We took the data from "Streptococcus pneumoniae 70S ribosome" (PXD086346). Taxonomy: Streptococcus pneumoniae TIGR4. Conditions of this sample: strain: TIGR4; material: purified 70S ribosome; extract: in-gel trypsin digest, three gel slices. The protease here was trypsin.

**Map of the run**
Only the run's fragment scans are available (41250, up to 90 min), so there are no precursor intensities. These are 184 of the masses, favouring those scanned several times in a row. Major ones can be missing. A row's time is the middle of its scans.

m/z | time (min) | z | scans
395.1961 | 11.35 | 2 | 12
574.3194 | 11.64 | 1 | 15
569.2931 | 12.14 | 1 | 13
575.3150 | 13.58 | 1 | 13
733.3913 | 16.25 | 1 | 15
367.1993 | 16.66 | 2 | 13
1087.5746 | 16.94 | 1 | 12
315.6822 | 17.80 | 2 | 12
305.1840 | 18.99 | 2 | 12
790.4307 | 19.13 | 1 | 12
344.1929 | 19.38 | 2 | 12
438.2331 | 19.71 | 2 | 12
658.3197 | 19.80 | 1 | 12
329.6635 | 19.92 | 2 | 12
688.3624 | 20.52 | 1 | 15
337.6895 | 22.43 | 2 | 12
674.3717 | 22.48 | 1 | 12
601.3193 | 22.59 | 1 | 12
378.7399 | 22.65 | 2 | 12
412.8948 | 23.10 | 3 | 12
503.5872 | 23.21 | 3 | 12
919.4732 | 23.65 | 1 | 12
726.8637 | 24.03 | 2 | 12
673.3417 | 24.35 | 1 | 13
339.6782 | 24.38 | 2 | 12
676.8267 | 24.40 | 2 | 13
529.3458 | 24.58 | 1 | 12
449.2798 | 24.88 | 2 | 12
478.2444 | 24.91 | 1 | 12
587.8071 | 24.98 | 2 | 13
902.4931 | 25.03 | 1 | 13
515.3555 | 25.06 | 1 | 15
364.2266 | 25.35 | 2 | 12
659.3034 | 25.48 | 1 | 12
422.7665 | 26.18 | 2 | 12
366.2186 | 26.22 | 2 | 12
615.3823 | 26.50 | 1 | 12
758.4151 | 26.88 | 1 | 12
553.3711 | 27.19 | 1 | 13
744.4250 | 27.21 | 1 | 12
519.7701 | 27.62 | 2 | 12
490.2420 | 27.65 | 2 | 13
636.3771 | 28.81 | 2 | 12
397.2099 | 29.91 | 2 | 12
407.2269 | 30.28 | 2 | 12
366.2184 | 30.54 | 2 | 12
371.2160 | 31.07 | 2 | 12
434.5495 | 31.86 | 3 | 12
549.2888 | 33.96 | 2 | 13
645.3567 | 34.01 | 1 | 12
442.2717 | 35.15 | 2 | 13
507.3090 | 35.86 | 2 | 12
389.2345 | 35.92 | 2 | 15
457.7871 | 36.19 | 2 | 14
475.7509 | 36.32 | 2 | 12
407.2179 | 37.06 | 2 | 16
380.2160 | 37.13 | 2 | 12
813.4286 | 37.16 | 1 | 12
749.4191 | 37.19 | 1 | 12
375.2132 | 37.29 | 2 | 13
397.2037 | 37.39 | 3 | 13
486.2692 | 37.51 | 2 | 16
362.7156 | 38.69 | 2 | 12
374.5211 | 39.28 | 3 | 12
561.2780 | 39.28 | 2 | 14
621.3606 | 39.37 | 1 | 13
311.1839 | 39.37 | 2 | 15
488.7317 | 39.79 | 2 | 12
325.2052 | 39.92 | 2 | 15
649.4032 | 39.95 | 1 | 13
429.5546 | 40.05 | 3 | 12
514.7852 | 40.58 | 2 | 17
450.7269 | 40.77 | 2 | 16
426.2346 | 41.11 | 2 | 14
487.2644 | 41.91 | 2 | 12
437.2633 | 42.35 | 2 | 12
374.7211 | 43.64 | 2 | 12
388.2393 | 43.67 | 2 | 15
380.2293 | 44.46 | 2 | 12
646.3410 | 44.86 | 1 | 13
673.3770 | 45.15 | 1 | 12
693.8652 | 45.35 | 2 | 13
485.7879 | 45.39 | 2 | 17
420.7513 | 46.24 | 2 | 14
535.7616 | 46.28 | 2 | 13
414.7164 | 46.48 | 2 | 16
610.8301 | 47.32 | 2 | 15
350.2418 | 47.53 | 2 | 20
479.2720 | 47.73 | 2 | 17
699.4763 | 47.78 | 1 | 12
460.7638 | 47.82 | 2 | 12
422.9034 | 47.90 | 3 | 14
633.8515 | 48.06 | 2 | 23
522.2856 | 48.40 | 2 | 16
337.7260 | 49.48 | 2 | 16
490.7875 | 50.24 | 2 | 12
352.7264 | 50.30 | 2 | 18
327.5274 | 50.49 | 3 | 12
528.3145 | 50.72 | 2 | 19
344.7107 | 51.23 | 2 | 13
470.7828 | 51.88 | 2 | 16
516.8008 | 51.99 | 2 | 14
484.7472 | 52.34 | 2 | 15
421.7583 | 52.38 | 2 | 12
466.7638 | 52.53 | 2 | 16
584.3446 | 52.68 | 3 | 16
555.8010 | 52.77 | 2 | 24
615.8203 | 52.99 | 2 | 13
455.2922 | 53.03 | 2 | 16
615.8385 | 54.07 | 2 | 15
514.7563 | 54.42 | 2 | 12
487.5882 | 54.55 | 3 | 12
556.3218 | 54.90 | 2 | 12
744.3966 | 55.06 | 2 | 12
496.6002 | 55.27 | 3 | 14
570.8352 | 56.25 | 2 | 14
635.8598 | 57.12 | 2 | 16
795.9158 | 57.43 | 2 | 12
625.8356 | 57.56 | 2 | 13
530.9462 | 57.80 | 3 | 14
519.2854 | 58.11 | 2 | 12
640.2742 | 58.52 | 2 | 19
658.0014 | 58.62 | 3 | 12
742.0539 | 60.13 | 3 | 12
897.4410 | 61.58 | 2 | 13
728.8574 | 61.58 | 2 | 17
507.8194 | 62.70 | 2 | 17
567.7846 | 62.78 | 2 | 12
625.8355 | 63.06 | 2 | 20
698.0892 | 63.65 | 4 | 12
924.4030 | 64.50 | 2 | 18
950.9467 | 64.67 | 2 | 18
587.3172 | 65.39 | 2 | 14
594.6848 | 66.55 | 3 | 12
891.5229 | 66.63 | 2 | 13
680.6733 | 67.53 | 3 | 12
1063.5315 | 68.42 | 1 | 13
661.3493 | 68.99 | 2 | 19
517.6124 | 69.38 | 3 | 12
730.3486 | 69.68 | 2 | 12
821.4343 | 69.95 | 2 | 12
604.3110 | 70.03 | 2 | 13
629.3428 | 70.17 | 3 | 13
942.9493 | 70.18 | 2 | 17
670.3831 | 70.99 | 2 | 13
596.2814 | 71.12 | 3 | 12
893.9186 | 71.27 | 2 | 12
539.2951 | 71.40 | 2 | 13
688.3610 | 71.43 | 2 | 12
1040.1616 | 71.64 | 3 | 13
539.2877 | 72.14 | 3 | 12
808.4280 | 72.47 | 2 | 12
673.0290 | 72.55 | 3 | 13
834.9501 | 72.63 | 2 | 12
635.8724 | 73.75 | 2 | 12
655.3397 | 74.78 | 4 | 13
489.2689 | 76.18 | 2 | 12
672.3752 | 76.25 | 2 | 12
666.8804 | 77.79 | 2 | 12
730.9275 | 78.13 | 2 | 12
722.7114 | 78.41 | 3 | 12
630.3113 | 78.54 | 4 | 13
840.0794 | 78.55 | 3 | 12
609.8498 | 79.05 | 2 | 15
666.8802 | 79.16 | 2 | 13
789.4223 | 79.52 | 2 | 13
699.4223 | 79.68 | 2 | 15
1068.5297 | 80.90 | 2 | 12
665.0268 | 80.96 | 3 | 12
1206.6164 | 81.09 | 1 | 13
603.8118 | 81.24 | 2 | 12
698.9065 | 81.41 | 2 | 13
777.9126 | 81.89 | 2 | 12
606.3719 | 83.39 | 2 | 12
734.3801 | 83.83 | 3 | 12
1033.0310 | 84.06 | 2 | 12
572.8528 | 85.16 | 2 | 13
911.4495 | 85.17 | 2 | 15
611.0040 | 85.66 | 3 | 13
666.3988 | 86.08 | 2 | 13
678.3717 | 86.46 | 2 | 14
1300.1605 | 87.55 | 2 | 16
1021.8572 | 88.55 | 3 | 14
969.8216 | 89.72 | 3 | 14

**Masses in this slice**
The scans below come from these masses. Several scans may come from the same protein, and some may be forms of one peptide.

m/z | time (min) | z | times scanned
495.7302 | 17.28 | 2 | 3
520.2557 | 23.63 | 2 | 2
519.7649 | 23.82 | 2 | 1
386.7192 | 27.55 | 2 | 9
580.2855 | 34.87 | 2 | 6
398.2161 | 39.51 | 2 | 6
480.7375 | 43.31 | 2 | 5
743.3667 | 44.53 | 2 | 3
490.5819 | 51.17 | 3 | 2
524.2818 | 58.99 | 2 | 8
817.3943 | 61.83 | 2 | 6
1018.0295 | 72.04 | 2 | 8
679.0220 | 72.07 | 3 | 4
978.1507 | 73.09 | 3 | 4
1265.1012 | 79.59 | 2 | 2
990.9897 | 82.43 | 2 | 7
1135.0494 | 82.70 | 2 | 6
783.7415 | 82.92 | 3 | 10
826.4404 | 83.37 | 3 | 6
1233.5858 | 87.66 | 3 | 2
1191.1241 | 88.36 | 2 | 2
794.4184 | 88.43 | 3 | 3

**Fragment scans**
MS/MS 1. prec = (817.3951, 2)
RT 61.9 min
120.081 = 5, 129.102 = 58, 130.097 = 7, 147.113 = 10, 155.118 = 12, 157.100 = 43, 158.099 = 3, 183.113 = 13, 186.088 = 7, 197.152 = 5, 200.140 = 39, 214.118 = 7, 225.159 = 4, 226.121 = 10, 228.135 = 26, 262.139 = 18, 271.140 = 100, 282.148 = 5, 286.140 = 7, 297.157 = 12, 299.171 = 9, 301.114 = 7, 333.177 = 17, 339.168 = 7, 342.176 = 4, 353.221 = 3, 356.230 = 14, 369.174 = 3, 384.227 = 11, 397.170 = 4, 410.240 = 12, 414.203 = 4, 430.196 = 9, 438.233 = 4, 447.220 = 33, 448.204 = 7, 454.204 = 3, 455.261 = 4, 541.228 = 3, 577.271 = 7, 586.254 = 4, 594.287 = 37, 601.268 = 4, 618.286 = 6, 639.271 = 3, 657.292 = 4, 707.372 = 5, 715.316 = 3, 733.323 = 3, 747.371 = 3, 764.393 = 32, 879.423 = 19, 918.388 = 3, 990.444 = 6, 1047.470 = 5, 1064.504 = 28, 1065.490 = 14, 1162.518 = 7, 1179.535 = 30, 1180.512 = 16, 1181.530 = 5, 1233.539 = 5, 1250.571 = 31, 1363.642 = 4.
Explained peaks:
147.11	y1
262.14	y2
333.18	y3
447.22	y4
594.29	y5
707.37	y6
764.39	y7
879.42	y8
1064.50	y10
1179.54	y11
1250.57	y12
1363.64	y13
157.10	b2
271.14	b3
384.23	b4
455.26	b5
430.20	y4-NH3
577.27	y5-NH3
747.37	y7-NH3
990.44	y9-NH3
1047.47	y10-NH3
1162.52	y11-NH3
1233.54	y12-NH3
438.23	b5-NH3
129.10	a2
356.23	a4
186.09	GQ internal
200.14	NL-CO internal
214.12	VN internal
228.14	NL internal
286.14	DGL internal
299.17	NLA internal
301.11	DGQ internal
120.08	Imm-F
Peptide: GVNLADGQDGLFNADK, very high, 99%

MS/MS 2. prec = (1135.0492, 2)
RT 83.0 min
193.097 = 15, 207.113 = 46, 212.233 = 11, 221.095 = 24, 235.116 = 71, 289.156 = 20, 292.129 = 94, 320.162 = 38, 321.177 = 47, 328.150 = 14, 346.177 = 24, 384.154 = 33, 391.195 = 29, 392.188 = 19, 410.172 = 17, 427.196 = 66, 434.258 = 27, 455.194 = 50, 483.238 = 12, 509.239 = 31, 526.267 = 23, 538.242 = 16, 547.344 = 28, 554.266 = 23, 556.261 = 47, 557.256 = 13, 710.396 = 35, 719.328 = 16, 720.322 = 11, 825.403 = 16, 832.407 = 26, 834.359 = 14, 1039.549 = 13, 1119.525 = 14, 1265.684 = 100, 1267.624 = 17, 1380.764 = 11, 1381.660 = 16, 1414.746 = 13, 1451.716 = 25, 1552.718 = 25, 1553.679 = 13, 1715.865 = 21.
Explained peaks:
321.18	y3
434.26	y4
547.34	y5
710.40	y6
1039.55	y9
1265.68	y11
1451.72	y13
1715.87	y15
292.13	b3
455.19	b4
554.27	b5
207.11	a2
427.20	a4
526.27	a5
320.16	GYV internal
328.15	PET internal
384.15	YGY internal
556.26	PETLD internal
719.33	PETLDY internal
Peptide: AYGYVYTADPETLDYLISSK, very high, 99%

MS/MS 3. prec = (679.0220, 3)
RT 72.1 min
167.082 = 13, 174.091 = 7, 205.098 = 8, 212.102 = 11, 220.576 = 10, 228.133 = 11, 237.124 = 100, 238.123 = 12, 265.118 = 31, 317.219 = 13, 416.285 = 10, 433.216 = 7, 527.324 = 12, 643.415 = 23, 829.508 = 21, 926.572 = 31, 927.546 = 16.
Explained peaks:
317.22	y3
416.29	y4
643.42	y6
829.51	y8
926.57	y9
265.12	b2
527.32	y5-NH3
237.12	a2
205.10	GF internal
212.10	NP internal
228.13	VQ internal
Peptide: TYLGFDNPNSPSVVQVGLK, high, 90%

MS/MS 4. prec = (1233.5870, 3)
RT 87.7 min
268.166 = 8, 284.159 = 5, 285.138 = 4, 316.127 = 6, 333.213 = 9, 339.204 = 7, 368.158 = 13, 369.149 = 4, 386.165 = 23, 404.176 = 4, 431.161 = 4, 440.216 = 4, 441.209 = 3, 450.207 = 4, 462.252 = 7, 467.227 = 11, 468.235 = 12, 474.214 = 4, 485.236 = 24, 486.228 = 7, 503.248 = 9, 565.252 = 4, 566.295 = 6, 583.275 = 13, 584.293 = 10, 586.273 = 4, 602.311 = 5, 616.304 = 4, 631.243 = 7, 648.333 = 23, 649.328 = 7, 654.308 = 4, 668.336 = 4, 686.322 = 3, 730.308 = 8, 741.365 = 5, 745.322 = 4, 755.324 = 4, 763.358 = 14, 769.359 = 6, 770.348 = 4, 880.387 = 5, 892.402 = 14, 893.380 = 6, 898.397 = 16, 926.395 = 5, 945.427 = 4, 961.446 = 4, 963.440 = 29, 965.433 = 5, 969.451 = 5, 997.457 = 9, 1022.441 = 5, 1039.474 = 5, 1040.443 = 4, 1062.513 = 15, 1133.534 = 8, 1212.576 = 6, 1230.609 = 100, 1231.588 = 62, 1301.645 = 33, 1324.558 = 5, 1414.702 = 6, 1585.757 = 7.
Explained peaks:
333.21	y3
462.25	y4
648.33	y5
763.36	y6
892.40	y7
963.44	y8
1062.51	y9
1133.53	y10
1230.61	y11
1301.65	y12
1414.70	y13
1585.76	y15
404.18	b4
503.25	b5
602.31	b6
961.45	b10
945.43	y8-H2O
1212.58	y11-H2O
386.17	b4-H2O
485.24	b5-H2O
486.23	b5-NH3
584.29	b6-H2O
686.32	b7-NH3
268.17	PAV internal
316.13	WE internal
339.20	APAV internal
Peptide: NSTTVVTSNGIDGLFTNDNYGNLAPAVAEDWEVSK, high, 90%

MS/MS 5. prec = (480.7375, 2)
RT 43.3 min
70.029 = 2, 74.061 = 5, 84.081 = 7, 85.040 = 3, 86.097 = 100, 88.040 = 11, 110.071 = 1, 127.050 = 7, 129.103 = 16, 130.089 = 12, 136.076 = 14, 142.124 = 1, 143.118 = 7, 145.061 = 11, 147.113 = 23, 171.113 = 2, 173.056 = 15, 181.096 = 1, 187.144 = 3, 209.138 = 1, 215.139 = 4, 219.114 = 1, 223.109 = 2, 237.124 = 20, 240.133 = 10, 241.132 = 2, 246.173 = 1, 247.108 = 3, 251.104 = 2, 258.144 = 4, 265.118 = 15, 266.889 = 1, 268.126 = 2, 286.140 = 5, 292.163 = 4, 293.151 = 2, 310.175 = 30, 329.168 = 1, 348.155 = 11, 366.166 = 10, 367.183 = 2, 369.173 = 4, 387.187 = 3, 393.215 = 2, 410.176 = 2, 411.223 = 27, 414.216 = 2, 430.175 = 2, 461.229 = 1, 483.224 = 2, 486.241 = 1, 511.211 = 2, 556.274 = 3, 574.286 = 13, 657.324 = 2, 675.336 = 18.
Explained peaks:
147.11	y1
310.18	y2
411.22	y3
574.29	y4
675.34	y5
173.06	b2
286.14	b3
387.19	b4
129.10	y1-H2O
292.16	y2-H2O
293.15	y2-NH3
393.22	y3-H2O
556.27	y4-H2O
657.32	y5-H2O
329.17	y5-H2O 2+
414.22	y7-H2O 2+
268.13	b3-H2O
369.17	b4-H2O
88.04	a1
145.06	a2
258.14	a3
143.12	GL-CO internal
171.11	GL internal
187.14	LT-CO internal
215.14	LT internal
237.12	TY-CO internal
247.11	TY-H2O internal
265.12	TY internal
348.16	TYT-H2O internal
366.17	TYT internal
74.06	Imm-T
84.08	Imm-K-NH3
86.10	Imm-L/I
136.08	Imm-Y
Peptide: DGLTYTYK, very high, 99%

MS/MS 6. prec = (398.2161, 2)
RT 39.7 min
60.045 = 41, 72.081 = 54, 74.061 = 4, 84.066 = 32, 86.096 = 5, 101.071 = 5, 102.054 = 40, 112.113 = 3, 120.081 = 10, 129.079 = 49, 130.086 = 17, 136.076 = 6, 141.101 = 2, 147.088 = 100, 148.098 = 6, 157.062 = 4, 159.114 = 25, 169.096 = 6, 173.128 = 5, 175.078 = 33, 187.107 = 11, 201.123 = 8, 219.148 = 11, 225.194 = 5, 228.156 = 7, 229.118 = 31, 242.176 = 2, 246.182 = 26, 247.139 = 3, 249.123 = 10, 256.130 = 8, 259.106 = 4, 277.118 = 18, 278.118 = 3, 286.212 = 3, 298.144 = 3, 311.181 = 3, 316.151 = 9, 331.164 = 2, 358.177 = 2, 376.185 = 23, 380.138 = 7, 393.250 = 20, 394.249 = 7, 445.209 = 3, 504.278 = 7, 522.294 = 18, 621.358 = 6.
Explained peaks:
246.18	y2
393.25	y3
522.29	y4
621.36	y5
311.18	y5 2+
130.09	y1-NH3
504.28	y4-H2O
157.06	b2-H2O
256.13	b3-H2O
60.05	a1
316.15	SVE internal
358.18	VEF-H2O internal
376.19	VEF internal
72.08	Imm-V
102.05	Imm-E
120.08	Imm-F
Peptide: SSVEFVK, high, 95%

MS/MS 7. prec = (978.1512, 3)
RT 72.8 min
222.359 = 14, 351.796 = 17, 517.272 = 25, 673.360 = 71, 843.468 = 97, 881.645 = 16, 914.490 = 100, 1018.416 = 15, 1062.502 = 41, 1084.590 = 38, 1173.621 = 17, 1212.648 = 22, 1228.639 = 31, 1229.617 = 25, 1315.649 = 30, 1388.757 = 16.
Explained peaks:
517.27	y4
673.36	y6
843.47	y8
914.49	y9
1084.59	y11
1228.64	y13
1062.50	b9
Peptide: VAEEYKDNIYYTQSGSGIAGLGVNIDR, low, 60%

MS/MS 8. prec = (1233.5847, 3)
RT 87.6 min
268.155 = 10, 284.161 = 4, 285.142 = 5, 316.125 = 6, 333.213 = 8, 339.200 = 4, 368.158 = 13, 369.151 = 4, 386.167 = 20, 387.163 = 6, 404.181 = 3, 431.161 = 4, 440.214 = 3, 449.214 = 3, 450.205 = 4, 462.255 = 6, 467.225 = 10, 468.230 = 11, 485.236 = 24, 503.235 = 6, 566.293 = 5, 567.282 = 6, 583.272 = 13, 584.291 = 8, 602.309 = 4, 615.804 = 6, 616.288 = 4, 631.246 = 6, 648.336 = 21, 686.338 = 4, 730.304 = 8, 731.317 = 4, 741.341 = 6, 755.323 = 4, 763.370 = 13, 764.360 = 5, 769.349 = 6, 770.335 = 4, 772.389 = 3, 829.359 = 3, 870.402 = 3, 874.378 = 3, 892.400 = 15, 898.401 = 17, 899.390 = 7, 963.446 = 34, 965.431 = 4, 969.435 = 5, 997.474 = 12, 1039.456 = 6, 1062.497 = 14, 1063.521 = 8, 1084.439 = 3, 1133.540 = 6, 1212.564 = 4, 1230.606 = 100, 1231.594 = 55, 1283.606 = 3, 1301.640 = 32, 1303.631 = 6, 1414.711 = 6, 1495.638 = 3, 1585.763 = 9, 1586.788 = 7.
Same precursor as scan 4 and at about the same time. Shared peaks include that scan's y7, y8, y9, y10, y11, y12, y13 and y15.
Explained peaks:
333.21	y3
462.26	y4
648.34	y5
763.37	y6
892.40	y7
963.45	y8
1062.50	y9
1133.54	y10
567.28	y10 2+
1230.61	y11
615.80	y11 2+
1301.64	y12
1414.71	y13
1585.76	y15
404.18	b4
602.31	b6
874.38	y7-H2O
1283.61	y12-H2O
386.17	b4-H2O
485.24	b5-H2O
686.34	b7-NH3
772.39	b8-H2O
339.20	APAV internal
583.27	PAVAED internal
Peptide: NSTTVVTSNGIDGLFTNDNYGNLAPAVAEDWEVSK, high, 90%

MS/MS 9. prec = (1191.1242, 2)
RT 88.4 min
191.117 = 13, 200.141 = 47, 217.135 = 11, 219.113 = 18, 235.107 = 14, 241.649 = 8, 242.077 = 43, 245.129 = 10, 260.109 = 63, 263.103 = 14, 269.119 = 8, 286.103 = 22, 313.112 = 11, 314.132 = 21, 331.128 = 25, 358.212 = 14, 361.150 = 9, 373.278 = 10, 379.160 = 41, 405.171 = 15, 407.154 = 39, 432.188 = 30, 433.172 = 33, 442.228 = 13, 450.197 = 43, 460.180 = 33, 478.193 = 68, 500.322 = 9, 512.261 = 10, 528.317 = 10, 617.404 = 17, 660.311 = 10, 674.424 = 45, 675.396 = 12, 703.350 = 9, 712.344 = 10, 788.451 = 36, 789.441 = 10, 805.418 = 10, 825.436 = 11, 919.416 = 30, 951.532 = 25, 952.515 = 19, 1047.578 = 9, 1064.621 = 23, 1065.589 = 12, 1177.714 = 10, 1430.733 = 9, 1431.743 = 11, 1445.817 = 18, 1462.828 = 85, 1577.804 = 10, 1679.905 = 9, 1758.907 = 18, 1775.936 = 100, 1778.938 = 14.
Explained peaks:
373.28	y3
617.40	y5
674.42	y6
951.53	y8
1064.62	y9
1177.71	y10
1462.83	y13
789.44	y14 2+
1775.94	y16
952.52	y17 2+
407.15	b4
478.19	b5
703.35	b7
919.42	b9
1430.73	b14
1047.58	y9-NH3
1445.82	y13-NH3
1758.91	y16-NH3
242.08	b3-H2O
460.18	b5-H2O
379.16	a4
450.20	a5
191.12	FA-CO internal
200.14	AK internal
217.14	PF-CO internal
219.11	FA internal
235.11	DF-CO internal
245.13	PF internal
263.10	DF internal
314.13	PTD internal
358.21	PFL internal
432.19	YNGP internal
442.23	KPTD internal
1431.74	b14 isotope
Peptide: GSDFAKPTDPTSLLYNGPFLLK, very high, 99%

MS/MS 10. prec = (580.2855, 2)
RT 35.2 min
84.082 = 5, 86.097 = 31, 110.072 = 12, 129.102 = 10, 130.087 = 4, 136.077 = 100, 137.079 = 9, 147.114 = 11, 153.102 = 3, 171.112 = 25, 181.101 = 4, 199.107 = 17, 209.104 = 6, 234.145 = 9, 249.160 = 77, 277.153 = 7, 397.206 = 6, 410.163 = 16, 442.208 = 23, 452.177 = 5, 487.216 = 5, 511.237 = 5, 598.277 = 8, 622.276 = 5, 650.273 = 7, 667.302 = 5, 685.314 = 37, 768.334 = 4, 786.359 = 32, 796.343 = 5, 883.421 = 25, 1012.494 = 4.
Explained peaks:
147.11	y1
234.15	y2
397.21	y3
598.28	y5
685.31	y6
786.36	y7
883.42	y8
442.21	y8 2+
277.15	b2
129.10	y1-H2O
130.09	y1-NH3
667.30	y6-H2O
249.16	a2
171.11	PT-CO internal
199.11	PT internal
452.18	SSNY internal
487.22	PTSSN internal
650.27	PTSSNY internal
84.08	Imm-K-NH3
86.10	Imm-L/I
136.08	Imm-Y
137.08	Imm-Y isotope
Peptide: LYPTSSNYSK, very high, 99%

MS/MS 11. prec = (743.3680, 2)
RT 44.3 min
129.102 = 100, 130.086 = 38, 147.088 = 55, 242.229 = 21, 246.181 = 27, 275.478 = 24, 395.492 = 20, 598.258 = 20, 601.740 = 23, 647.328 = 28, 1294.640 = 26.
Explained peaks:
246.18	y2
647.33	y6
129.10	y1-H2O
130.09	y1-NH3
Peptide: KSEAM(+15.99)YLAENSVK, low, 60%

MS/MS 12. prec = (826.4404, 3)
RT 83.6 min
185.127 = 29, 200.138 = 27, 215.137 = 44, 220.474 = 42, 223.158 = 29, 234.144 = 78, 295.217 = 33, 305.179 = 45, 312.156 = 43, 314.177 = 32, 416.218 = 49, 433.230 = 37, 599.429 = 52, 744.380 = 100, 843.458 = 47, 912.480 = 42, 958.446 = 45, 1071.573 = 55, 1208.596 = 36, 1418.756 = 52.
Explained peaks:
234.14	y2
305.18	y3
744.38	y7
843.46	y8
1071.57	y10
1418.76	y13
200.14	b2
912.48	b9
416.22	y4-NH3
295.22	b3-H2O
185.13	AL internal
312.16	DVP internal
Peptide: KALEADGVQFPIHLDVPVDQASK, high, 90%

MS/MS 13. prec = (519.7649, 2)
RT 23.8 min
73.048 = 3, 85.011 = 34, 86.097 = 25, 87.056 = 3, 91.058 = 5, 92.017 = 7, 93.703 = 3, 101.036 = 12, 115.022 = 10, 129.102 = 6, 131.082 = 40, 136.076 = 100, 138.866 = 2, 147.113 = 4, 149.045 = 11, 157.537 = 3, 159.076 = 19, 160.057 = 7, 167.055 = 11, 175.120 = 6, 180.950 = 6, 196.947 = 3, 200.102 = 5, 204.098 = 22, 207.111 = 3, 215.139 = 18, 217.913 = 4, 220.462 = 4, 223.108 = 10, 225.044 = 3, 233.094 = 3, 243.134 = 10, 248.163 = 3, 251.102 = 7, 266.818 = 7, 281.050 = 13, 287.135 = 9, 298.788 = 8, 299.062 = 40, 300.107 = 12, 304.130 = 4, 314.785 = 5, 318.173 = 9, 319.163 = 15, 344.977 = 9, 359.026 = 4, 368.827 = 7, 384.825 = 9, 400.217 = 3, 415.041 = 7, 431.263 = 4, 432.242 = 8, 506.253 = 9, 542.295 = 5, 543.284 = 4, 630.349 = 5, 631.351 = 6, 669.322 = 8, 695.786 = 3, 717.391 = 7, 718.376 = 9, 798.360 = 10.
Explained peaks:
147.11	y1
318.17	y3
431.26	y4
630.35	y6
717.39	y7
159.08	b2
129.10	y1-H2O
542.30	y5-NH3
304.13	b3-H2O
131.08	a2
287.14	SAQ internal
400.22	SAQI internal
86.10	Imm-L/I
87.06	Imm-N
136.08	Imm-Y
Peptide: SAYSAQINGK, very high, 99%

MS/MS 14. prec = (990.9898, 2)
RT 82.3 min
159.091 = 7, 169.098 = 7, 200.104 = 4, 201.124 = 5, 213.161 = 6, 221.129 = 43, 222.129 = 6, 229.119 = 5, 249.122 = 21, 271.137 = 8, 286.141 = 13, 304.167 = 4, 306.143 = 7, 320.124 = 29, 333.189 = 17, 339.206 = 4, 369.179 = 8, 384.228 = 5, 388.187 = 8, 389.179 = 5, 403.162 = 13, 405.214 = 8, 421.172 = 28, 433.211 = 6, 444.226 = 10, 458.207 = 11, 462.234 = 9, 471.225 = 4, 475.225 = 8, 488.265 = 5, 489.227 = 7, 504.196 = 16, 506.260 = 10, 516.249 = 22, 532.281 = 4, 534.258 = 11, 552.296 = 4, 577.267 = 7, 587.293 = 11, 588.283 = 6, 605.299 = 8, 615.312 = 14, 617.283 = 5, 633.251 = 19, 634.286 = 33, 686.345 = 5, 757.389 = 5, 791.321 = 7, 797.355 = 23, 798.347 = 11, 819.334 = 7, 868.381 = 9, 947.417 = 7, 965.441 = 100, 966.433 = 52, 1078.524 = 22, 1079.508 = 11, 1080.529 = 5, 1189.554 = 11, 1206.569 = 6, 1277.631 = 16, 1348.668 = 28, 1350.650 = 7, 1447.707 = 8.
Explained peaks:
333.19	y2
462.23	y3
577.27	y4
634.29	y5
797.36	y6
868.38	y7
965.44	y8
1078.52	y9
1206.57	y10
1277.63	y11
1348.67	y12
1447.71	y13
249.12	b2
306.14	b3
421.17	b4
534.26	b5
444.23	y3-H2O
947.42	y8-H2O
1189.55	y10-NH3
403.16	b4-H2O
516.25	b5-H2O
615.31	b6-H2O
686.35	b7-H2O
757.39	b8-H2O
221.13	a2
506.26	a5
169.10	PA internal
200.10	AQ internal
201.12	DL-CO internal
213.16	LV internal
229.12	DL internal
286.14	GDL internal
320.12	FGD internal
339.21	QLP internal
384.23	AAQL internal
433.21	FGDL internal
633.25	PAYGDE internal
159.09	Imm-W
Peptide: TFGDLVAAQLPAYGDEWK, very high, 99%

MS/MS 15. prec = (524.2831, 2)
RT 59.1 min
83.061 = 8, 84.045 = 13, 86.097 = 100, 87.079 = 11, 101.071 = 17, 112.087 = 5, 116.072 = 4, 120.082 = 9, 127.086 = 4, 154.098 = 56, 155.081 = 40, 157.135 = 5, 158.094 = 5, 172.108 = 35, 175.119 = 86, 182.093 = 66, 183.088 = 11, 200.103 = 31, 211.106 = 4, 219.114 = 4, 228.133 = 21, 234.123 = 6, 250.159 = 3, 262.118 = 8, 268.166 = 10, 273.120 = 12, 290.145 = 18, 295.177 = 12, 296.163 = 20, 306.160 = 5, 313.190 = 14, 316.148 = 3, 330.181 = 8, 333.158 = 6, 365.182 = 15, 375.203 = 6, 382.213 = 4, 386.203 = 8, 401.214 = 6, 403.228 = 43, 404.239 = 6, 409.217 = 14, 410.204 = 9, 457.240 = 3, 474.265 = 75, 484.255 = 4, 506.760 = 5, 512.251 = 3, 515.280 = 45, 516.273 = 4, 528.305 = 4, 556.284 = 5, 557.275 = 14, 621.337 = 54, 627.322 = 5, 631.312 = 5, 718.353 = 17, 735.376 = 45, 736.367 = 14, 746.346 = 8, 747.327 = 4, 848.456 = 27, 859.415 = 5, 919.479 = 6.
Explained peaks:
175.12	y1
290.15	y2
403.23	y3
474.27	y4
621.34	y5
735.38	y6
848.46	y7
200.10	b2
313.19	b3
158.09	y1-NH3
273.12	y2-NH3
386.20	y3-NH3
457.24	y4-NH3
718.35	y6-NH3
182.09	b2-H2O
295.18	b3-H2O
296.16	b3-NH3
409.22	b4-H2O
410.20	b4-NH3
556.28	b5-H2O
557.28	b5-NH3
627.32	b6-H2O
101.07	a1
172.11	a2
515.28	prec-H2O 2+
219.11	FA internal
228.13	LN internal
234.12	NF-CO internal
262.12	NF internal
375.20	LNF internal
84.05	Imm-Q-NH3
86.10	Imm-L/I
112.09	Imm-R-NH3
120.08	Imm-F
Peptide: QALNFALDR, very high, 99%

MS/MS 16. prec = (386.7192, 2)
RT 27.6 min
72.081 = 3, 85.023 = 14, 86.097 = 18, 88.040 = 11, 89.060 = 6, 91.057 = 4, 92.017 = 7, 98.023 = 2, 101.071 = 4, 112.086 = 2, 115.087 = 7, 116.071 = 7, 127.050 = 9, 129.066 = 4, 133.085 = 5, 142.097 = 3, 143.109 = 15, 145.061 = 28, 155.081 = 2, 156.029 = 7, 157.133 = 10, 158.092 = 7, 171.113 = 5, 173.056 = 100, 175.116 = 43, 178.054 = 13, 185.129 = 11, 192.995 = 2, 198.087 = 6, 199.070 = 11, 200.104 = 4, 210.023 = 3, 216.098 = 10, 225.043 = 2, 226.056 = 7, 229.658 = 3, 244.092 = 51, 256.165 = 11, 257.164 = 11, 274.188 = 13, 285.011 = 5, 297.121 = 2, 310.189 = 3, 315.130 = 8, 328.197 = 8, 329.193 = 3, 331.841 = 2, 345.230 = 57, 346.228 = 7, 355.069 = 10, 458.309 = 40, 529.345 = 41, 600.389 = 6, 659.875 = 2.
Explained peaks:
175.12	y1
274.19	y2
458.31	y4
229.66	y4 2+
529.35	y5
600.39	y6
173.06	b2
244.09	b3
315.13	b4
158.09	y1-NH3
257.16	y2-NH3
328.20	y3-NH3
297.12	b4-H2O
88.04	a1
145.06	a2
216.10	a3
101.07	GA-CO internal
129.07	GA internal
157.13	AL-CO internal
171.11	AV internal
185.13	AL internal
200.10	GAA internal
256.17	AAL internal
72.08	Imm-V
86.10	Imm-L/I
112.09	Imm-R-NH3
Peptide: DGAALAVR, very high, 99%

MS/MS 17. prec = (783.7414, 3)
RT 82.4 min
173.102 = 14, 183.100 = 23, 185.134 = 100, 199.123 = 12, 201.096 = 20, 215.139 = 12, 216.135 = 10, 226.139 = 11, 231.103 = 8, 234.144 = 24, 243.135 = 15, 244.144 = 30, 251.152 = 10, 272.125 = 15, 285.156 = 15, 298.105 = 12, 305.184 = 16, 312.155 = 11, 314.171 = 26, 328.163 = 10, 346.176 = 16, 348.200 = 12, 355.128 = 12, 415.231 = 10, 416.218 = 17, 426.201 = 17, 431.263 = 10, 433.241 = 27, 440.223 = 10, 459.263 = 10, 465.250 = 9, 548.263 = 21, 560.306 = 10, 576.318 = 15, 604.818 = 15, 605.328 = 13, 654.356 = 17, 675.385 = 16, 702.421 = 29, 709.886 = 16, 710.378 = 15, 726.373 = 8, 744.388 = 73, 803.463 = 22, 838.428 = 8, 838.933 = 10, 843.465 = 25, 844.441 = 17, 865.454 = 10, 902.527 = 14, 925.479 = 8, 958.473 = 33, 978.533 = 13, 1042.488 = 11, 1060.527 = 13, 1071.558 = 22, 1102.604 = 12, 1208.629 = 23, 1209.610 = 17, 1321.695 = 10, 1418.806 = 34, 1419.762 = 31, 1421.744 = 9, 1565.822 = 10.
Compared with scan 12, the neutral mass is about 128.10 Da lighter. Shared peaks include scan 12's y2, y3, y7, y8 and y10.
Explained peaks:
234.14	y2
305.18	y3
433.24	y4
548.26	y5
744.39	y7
843.47	y8
958.47	y9
1071.56	y10
1208.63	y11
604.82	y11 2+
1321.70	y12
709.89	y13 2+
1565.82	y14
925.48	y17 2+
314.17	b3
216.14	y2-H2O
415.23	y4-H2O
416.22	y4-NH3
726.37	y7-H2O
838.43	y15-H2O 2+
838.93	y15-NH3 2+
272.13	DGV internal
285.16	GVQ internal
312.16	DVP internal
348.20	PIH internal
576.32	PIHLD internal
675.39	PIHLDV internal
Peptide: ALEADGVQFPIHLDVPVDQASK, very high, 99%

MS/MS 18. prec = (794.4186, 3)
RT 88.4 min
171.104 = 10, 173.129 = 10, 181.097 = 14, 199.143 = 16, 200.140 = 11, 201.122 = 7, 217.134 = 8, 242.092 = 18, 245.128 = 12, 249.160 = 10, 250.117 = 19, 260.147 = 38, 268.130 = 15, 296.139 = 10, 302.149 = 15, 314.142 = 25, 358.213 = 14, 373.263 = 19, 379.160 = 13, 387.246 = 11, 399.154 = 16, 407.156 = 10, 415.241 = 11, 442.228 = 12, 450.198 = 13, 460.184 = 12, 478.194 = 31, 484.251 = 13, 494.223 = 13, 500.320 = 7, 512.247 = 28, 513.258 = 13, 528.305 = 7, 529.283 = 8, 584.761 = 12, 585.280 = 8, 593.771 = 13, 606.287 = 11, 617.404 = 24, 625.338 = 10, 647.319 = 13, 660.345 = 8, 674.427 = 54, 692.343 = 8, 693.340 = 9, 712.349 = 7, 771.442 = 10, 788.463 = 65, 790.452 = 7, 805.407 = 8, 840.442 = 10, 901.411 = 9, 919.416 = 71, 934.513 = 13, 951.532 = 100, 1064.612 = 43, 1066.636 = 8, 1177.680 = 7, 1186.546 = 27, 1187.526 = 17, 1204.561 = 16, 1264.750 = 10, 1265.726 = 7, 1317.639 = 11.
Same neutral mass as scan 9, in a different charge state and at about the same time. Recurring here: scan 9's b4, b5, b9, y5, y6, y8 and y9.
Explained peaks:
617.40	y5
674.43	y6
788.46	y7
951.53	y8
1064.61	y9
1177.68	y10
1264.75	y11
407.16	b4
478.19	b5
606.29	b6
919.42	b9
1204.56	b12
1317.64	b13
771.44	y7-NH3
934.51	y8-NH3
460.18	b5-H2O
901.41	b9-H2O
1186.55	b12-H2O
1187.53	b12-NH3
593.77	b12-H2O 2+
379.16	a4
450.20	a5
173.13	SL-CO internal
200.14	AK internal
201.12	SL internal
217.13	PF-CO internal
245.13	PF internal
302.15	GPF internal
358.21	PFL internal
442.23	KPTD internal
Peptide: GSDFAKPTDPTSLLYNGPFLLK, very high, 99%

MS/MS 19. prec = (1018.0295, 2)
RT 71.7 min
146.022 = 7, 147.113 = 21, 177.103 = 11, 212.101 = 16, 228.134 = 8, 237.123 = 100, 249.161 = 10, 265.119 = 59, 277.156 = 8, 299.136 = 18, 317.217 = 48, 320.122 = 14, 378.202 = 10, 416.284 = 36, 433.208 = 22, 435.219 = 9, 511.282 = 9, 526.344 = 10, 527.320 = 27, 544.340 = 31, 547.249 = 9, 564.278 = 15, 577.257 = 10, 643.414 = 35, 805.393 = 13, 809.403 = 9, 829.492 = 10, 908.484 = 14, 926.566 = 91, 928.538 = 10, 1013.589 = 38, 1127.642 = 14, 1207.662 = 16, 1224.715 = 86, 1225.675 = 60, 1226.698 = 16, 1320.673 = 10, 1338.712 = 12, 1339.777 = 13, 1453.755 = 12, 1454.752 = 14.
The same neutral mass as scan 3, at another charge and at about the same time. Recurring here: scan 3's b2, y3, y4, y6 and y9.
Explained peaks:
147.11	y1
317.22	y3
416.28	y4
544.34	y5
643.41	y6
926.57	y9
1013.59	y10
1127.64	y11
1224.72	y12
1338.71	y13
1453.76	y14
265.12	b2
378.20	b3
435.22	b4
527.32	y5-NH3
1207.66	y12-NH3
564.28	b5-H2O
237.12	a2
212.10	NP internal
228.13	VQ internal
249.16	YL-CO internal
277.16	YL internal
299.14	PNS internal
320.12	GFD internal
433.21	LGFD internal
511.28	PSVVQ internal
1454.75	y14 isotope
Peptide: TYLGFDNPNSPSVVQVGLK, very high, 99%

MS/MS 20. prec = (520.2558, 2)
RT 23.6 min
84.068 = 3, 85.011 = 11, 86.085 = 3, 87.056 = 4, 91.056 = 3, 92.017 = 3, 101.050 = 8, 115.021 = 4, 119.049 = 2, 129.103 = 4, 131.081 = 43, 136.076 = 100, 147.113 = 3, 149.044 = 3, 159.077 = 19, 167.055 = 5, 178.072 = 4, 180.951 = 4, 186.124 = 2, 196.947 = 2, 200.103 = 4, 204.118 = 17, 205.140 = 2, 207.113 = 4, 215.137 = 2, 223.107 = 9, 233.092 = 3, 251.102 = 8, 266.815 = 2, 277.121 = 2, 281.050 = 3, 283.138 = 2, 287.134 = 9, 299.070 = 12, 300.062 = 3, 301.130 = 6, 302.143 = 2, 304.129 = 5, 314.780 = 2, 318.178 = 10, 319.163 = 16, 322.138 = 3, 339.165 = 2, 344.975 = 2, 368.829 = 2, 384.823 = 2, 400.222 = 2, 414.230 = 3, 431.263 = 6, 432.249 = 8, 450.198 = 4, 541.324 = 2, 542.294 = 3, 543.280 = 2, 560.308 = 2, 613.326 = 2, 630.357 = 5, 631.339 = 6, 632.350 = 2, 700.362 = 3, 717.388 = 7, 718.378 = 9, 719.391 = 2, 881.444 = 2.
Relative to scan 13, this peptide measures about 0.98 Da heavier. Shared peaks include that scan's b2 and y1. Shifted by that mass: that scan's y3 to 319.16, y4 to 432.25, y6 to 631.34, y7 to 718.38.
Explained peaks:
147.11	y1
319.16	y3
432.25	y4
560.31	y5
631.34	y6
718.38	y7
881.44	y8
159.08	b2
322.14	b3
129.10	y1-H2O
186.12	y2-H2O
543.28	y5-NH3
700.36	y7-H2O
304.13	b3-H2O
131.08	a2
200.10	AQ internal
287.13	SAQ internal
400.22	SAQI internal
450.20	YSAQ internal
136.08	Imm-Y
Peptide: SAYSAQIN(+0.98)GK, high, 95%

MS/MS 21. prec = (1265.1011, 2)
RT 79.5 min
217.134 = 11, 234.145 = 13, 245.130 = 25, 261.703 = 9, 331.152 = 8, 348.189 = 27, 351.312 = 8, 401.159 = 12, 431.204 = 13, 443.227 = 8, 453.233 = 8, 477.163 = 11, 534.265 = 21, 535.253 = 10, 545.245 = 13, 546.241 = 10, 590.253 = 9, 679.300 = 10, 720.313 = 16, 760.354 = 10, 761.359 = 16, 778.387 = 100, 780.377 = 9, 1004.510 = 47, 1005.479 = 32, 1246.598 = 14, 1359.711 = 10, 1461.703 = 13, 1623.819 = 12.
Explained peaks:
234.15	y2
348.19	y3
534.27	y4
778.39	y6
1246.60	y10
401.16	b4
761.36	y6-NH3
760.35	b7-H2O
217.13	PF-CO internal
245.13	PF internal
Peptide: AVDDYTLQYTLNQPEPFWNSK, high, 90%

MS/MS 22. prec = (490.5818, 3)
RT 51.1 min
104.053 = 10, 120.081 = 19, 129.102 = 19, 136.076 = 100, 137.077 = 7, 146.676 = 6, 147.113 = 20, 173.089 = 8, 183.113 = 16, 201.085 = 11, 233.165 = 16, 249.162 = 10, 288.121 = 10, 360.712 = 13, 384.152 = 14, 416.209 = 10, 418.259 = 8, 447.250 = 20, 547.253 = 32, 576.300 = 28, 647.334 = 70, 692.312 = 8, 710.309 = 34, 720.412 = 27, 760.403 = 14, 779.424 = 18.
Explained peaks:
147.11	y1
447.25	y4
576.30	y5
647.33	y6
760.40	y7
173.09	b3 2+
416.21	b4
547.25	b5
710.31	b6
129.10	y1-H2O
692.31	b6-H2O
201.09	EA internal
104.05	Imm-M
136.08	Imm-Y
137.08	Imm-Y isotope
Peptide: KSEAMYLAENSVK, very high, 99%

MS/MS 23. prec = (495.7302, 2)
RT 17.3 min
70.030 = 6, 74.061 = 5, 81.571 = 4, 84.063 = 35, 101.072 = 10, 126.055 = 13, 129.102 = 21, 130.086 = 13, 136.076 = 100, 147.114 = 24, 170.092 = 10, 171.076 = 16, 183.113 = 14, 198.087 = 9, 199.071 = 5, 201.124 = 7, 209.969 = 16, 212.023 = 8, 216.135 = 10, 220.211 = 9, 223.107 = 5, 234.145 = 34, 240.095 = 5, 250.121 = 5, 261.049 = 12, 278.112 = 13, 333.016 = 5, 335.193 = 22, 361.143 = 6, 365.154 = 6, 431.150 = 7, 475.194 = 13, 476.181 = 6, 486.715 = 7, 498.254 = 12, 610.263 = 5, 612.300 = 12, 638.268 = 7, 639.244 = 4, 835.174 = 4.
Explained peaks:
147.11	y1
234.15	y2
335.19	y3
498.25	y4
612.30	y5
129.10	y1-H2O
130.09	y1-NH3
216.14	y2-H2O
198.09	b2-H2O
199.07	b2-NH3
475.19	b4-H2O
476.18	b4-NH3
639.24	b5-NH3
101.07	a1
250.12	YN-CO internal
278.11	YN internal
74.06	Imm-T
136.08	Imm-Y
Peptide: QSYNYTSK, very high, 99%

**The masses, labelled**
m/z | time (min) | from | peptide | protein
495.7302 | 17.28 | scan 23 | QSYNYTSK | amiA
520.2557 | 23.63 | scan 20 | SAYSAQIN(+0.98)GK | amiA
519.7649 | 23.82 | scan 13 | SAYSAQINGK | amiA
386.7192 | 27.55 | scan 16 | DGAALAVR | amiA
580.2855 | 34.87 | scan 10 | LYPTSSNYSK | amiA
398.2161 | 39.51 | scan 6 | SSVEFVK | amiA
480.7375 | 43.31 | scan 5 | DGLTYTYK | amiA (or a close relative)
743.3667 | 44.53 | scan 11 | KSEAM(+15.99)YLAENSVK (uncertain) | amiA, if the peptide is right
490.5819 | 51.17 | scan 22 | KSEAMYLAENSVK | amiA
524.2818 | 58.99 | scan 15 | QALNFALDR | amiA
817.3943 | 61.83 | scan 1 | GVNLADGQDGLFNADK | amiA
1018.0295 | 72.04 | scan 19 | TYLGFDNPNSPSVVQVGLK | amiA
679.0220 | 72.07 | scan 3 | TYLGFDNPNSPSVVQVGLK | amiA
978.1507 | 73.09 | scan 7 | VAEEYKDNIYYTQSGSGIAGLGVNIDR (uncertain) | amiA, if the peptide is right
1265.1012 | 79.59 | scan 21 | AVDDYTLQYTLNQPEPFWNSK | amiA
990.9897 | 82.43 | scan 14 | TFGDLVAAQLPAYGDEWK | amiA
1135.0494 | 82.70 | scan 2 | AYGYVYTADPETLDYLISSK | amiA
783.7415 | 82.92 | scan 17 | ALEADGVQFPIHLDVPVDQASK | amiA
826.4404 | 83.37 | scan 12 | KALEADGVQFPIHLDVPVDQASK | amiA
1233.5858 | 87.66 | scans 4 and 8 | NSTTVVTSNGIDGLFTNDNYGNLAPAVAEDWEVSK | amiA
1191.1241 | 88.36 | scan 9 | GSDFAKPTDPTSLLYNGPFLLK | amiA
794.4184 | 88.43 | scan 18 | GSDFAKPTDPTSLLYNGPFLLK | amiA

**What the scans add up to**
- Scans 1, 2, 3, 4, 5, 6, 8, 9, 10, 12, 13, 14, 15, 16, 17, 18, 19, 20, 21, 22 and 23: 17 peptides of Oligopeptide-binding protein AmiA (amiA, P18791). These scans cover residues 36-98, 132-144, 164-184, 202-223, 229-235, 277-286, 314-321, 341-367, 382-415, 425-447 and 528-546 of its 659 residues. 1 of the peptides could also come from a close relative. Scans 7 and 11 may belong here too.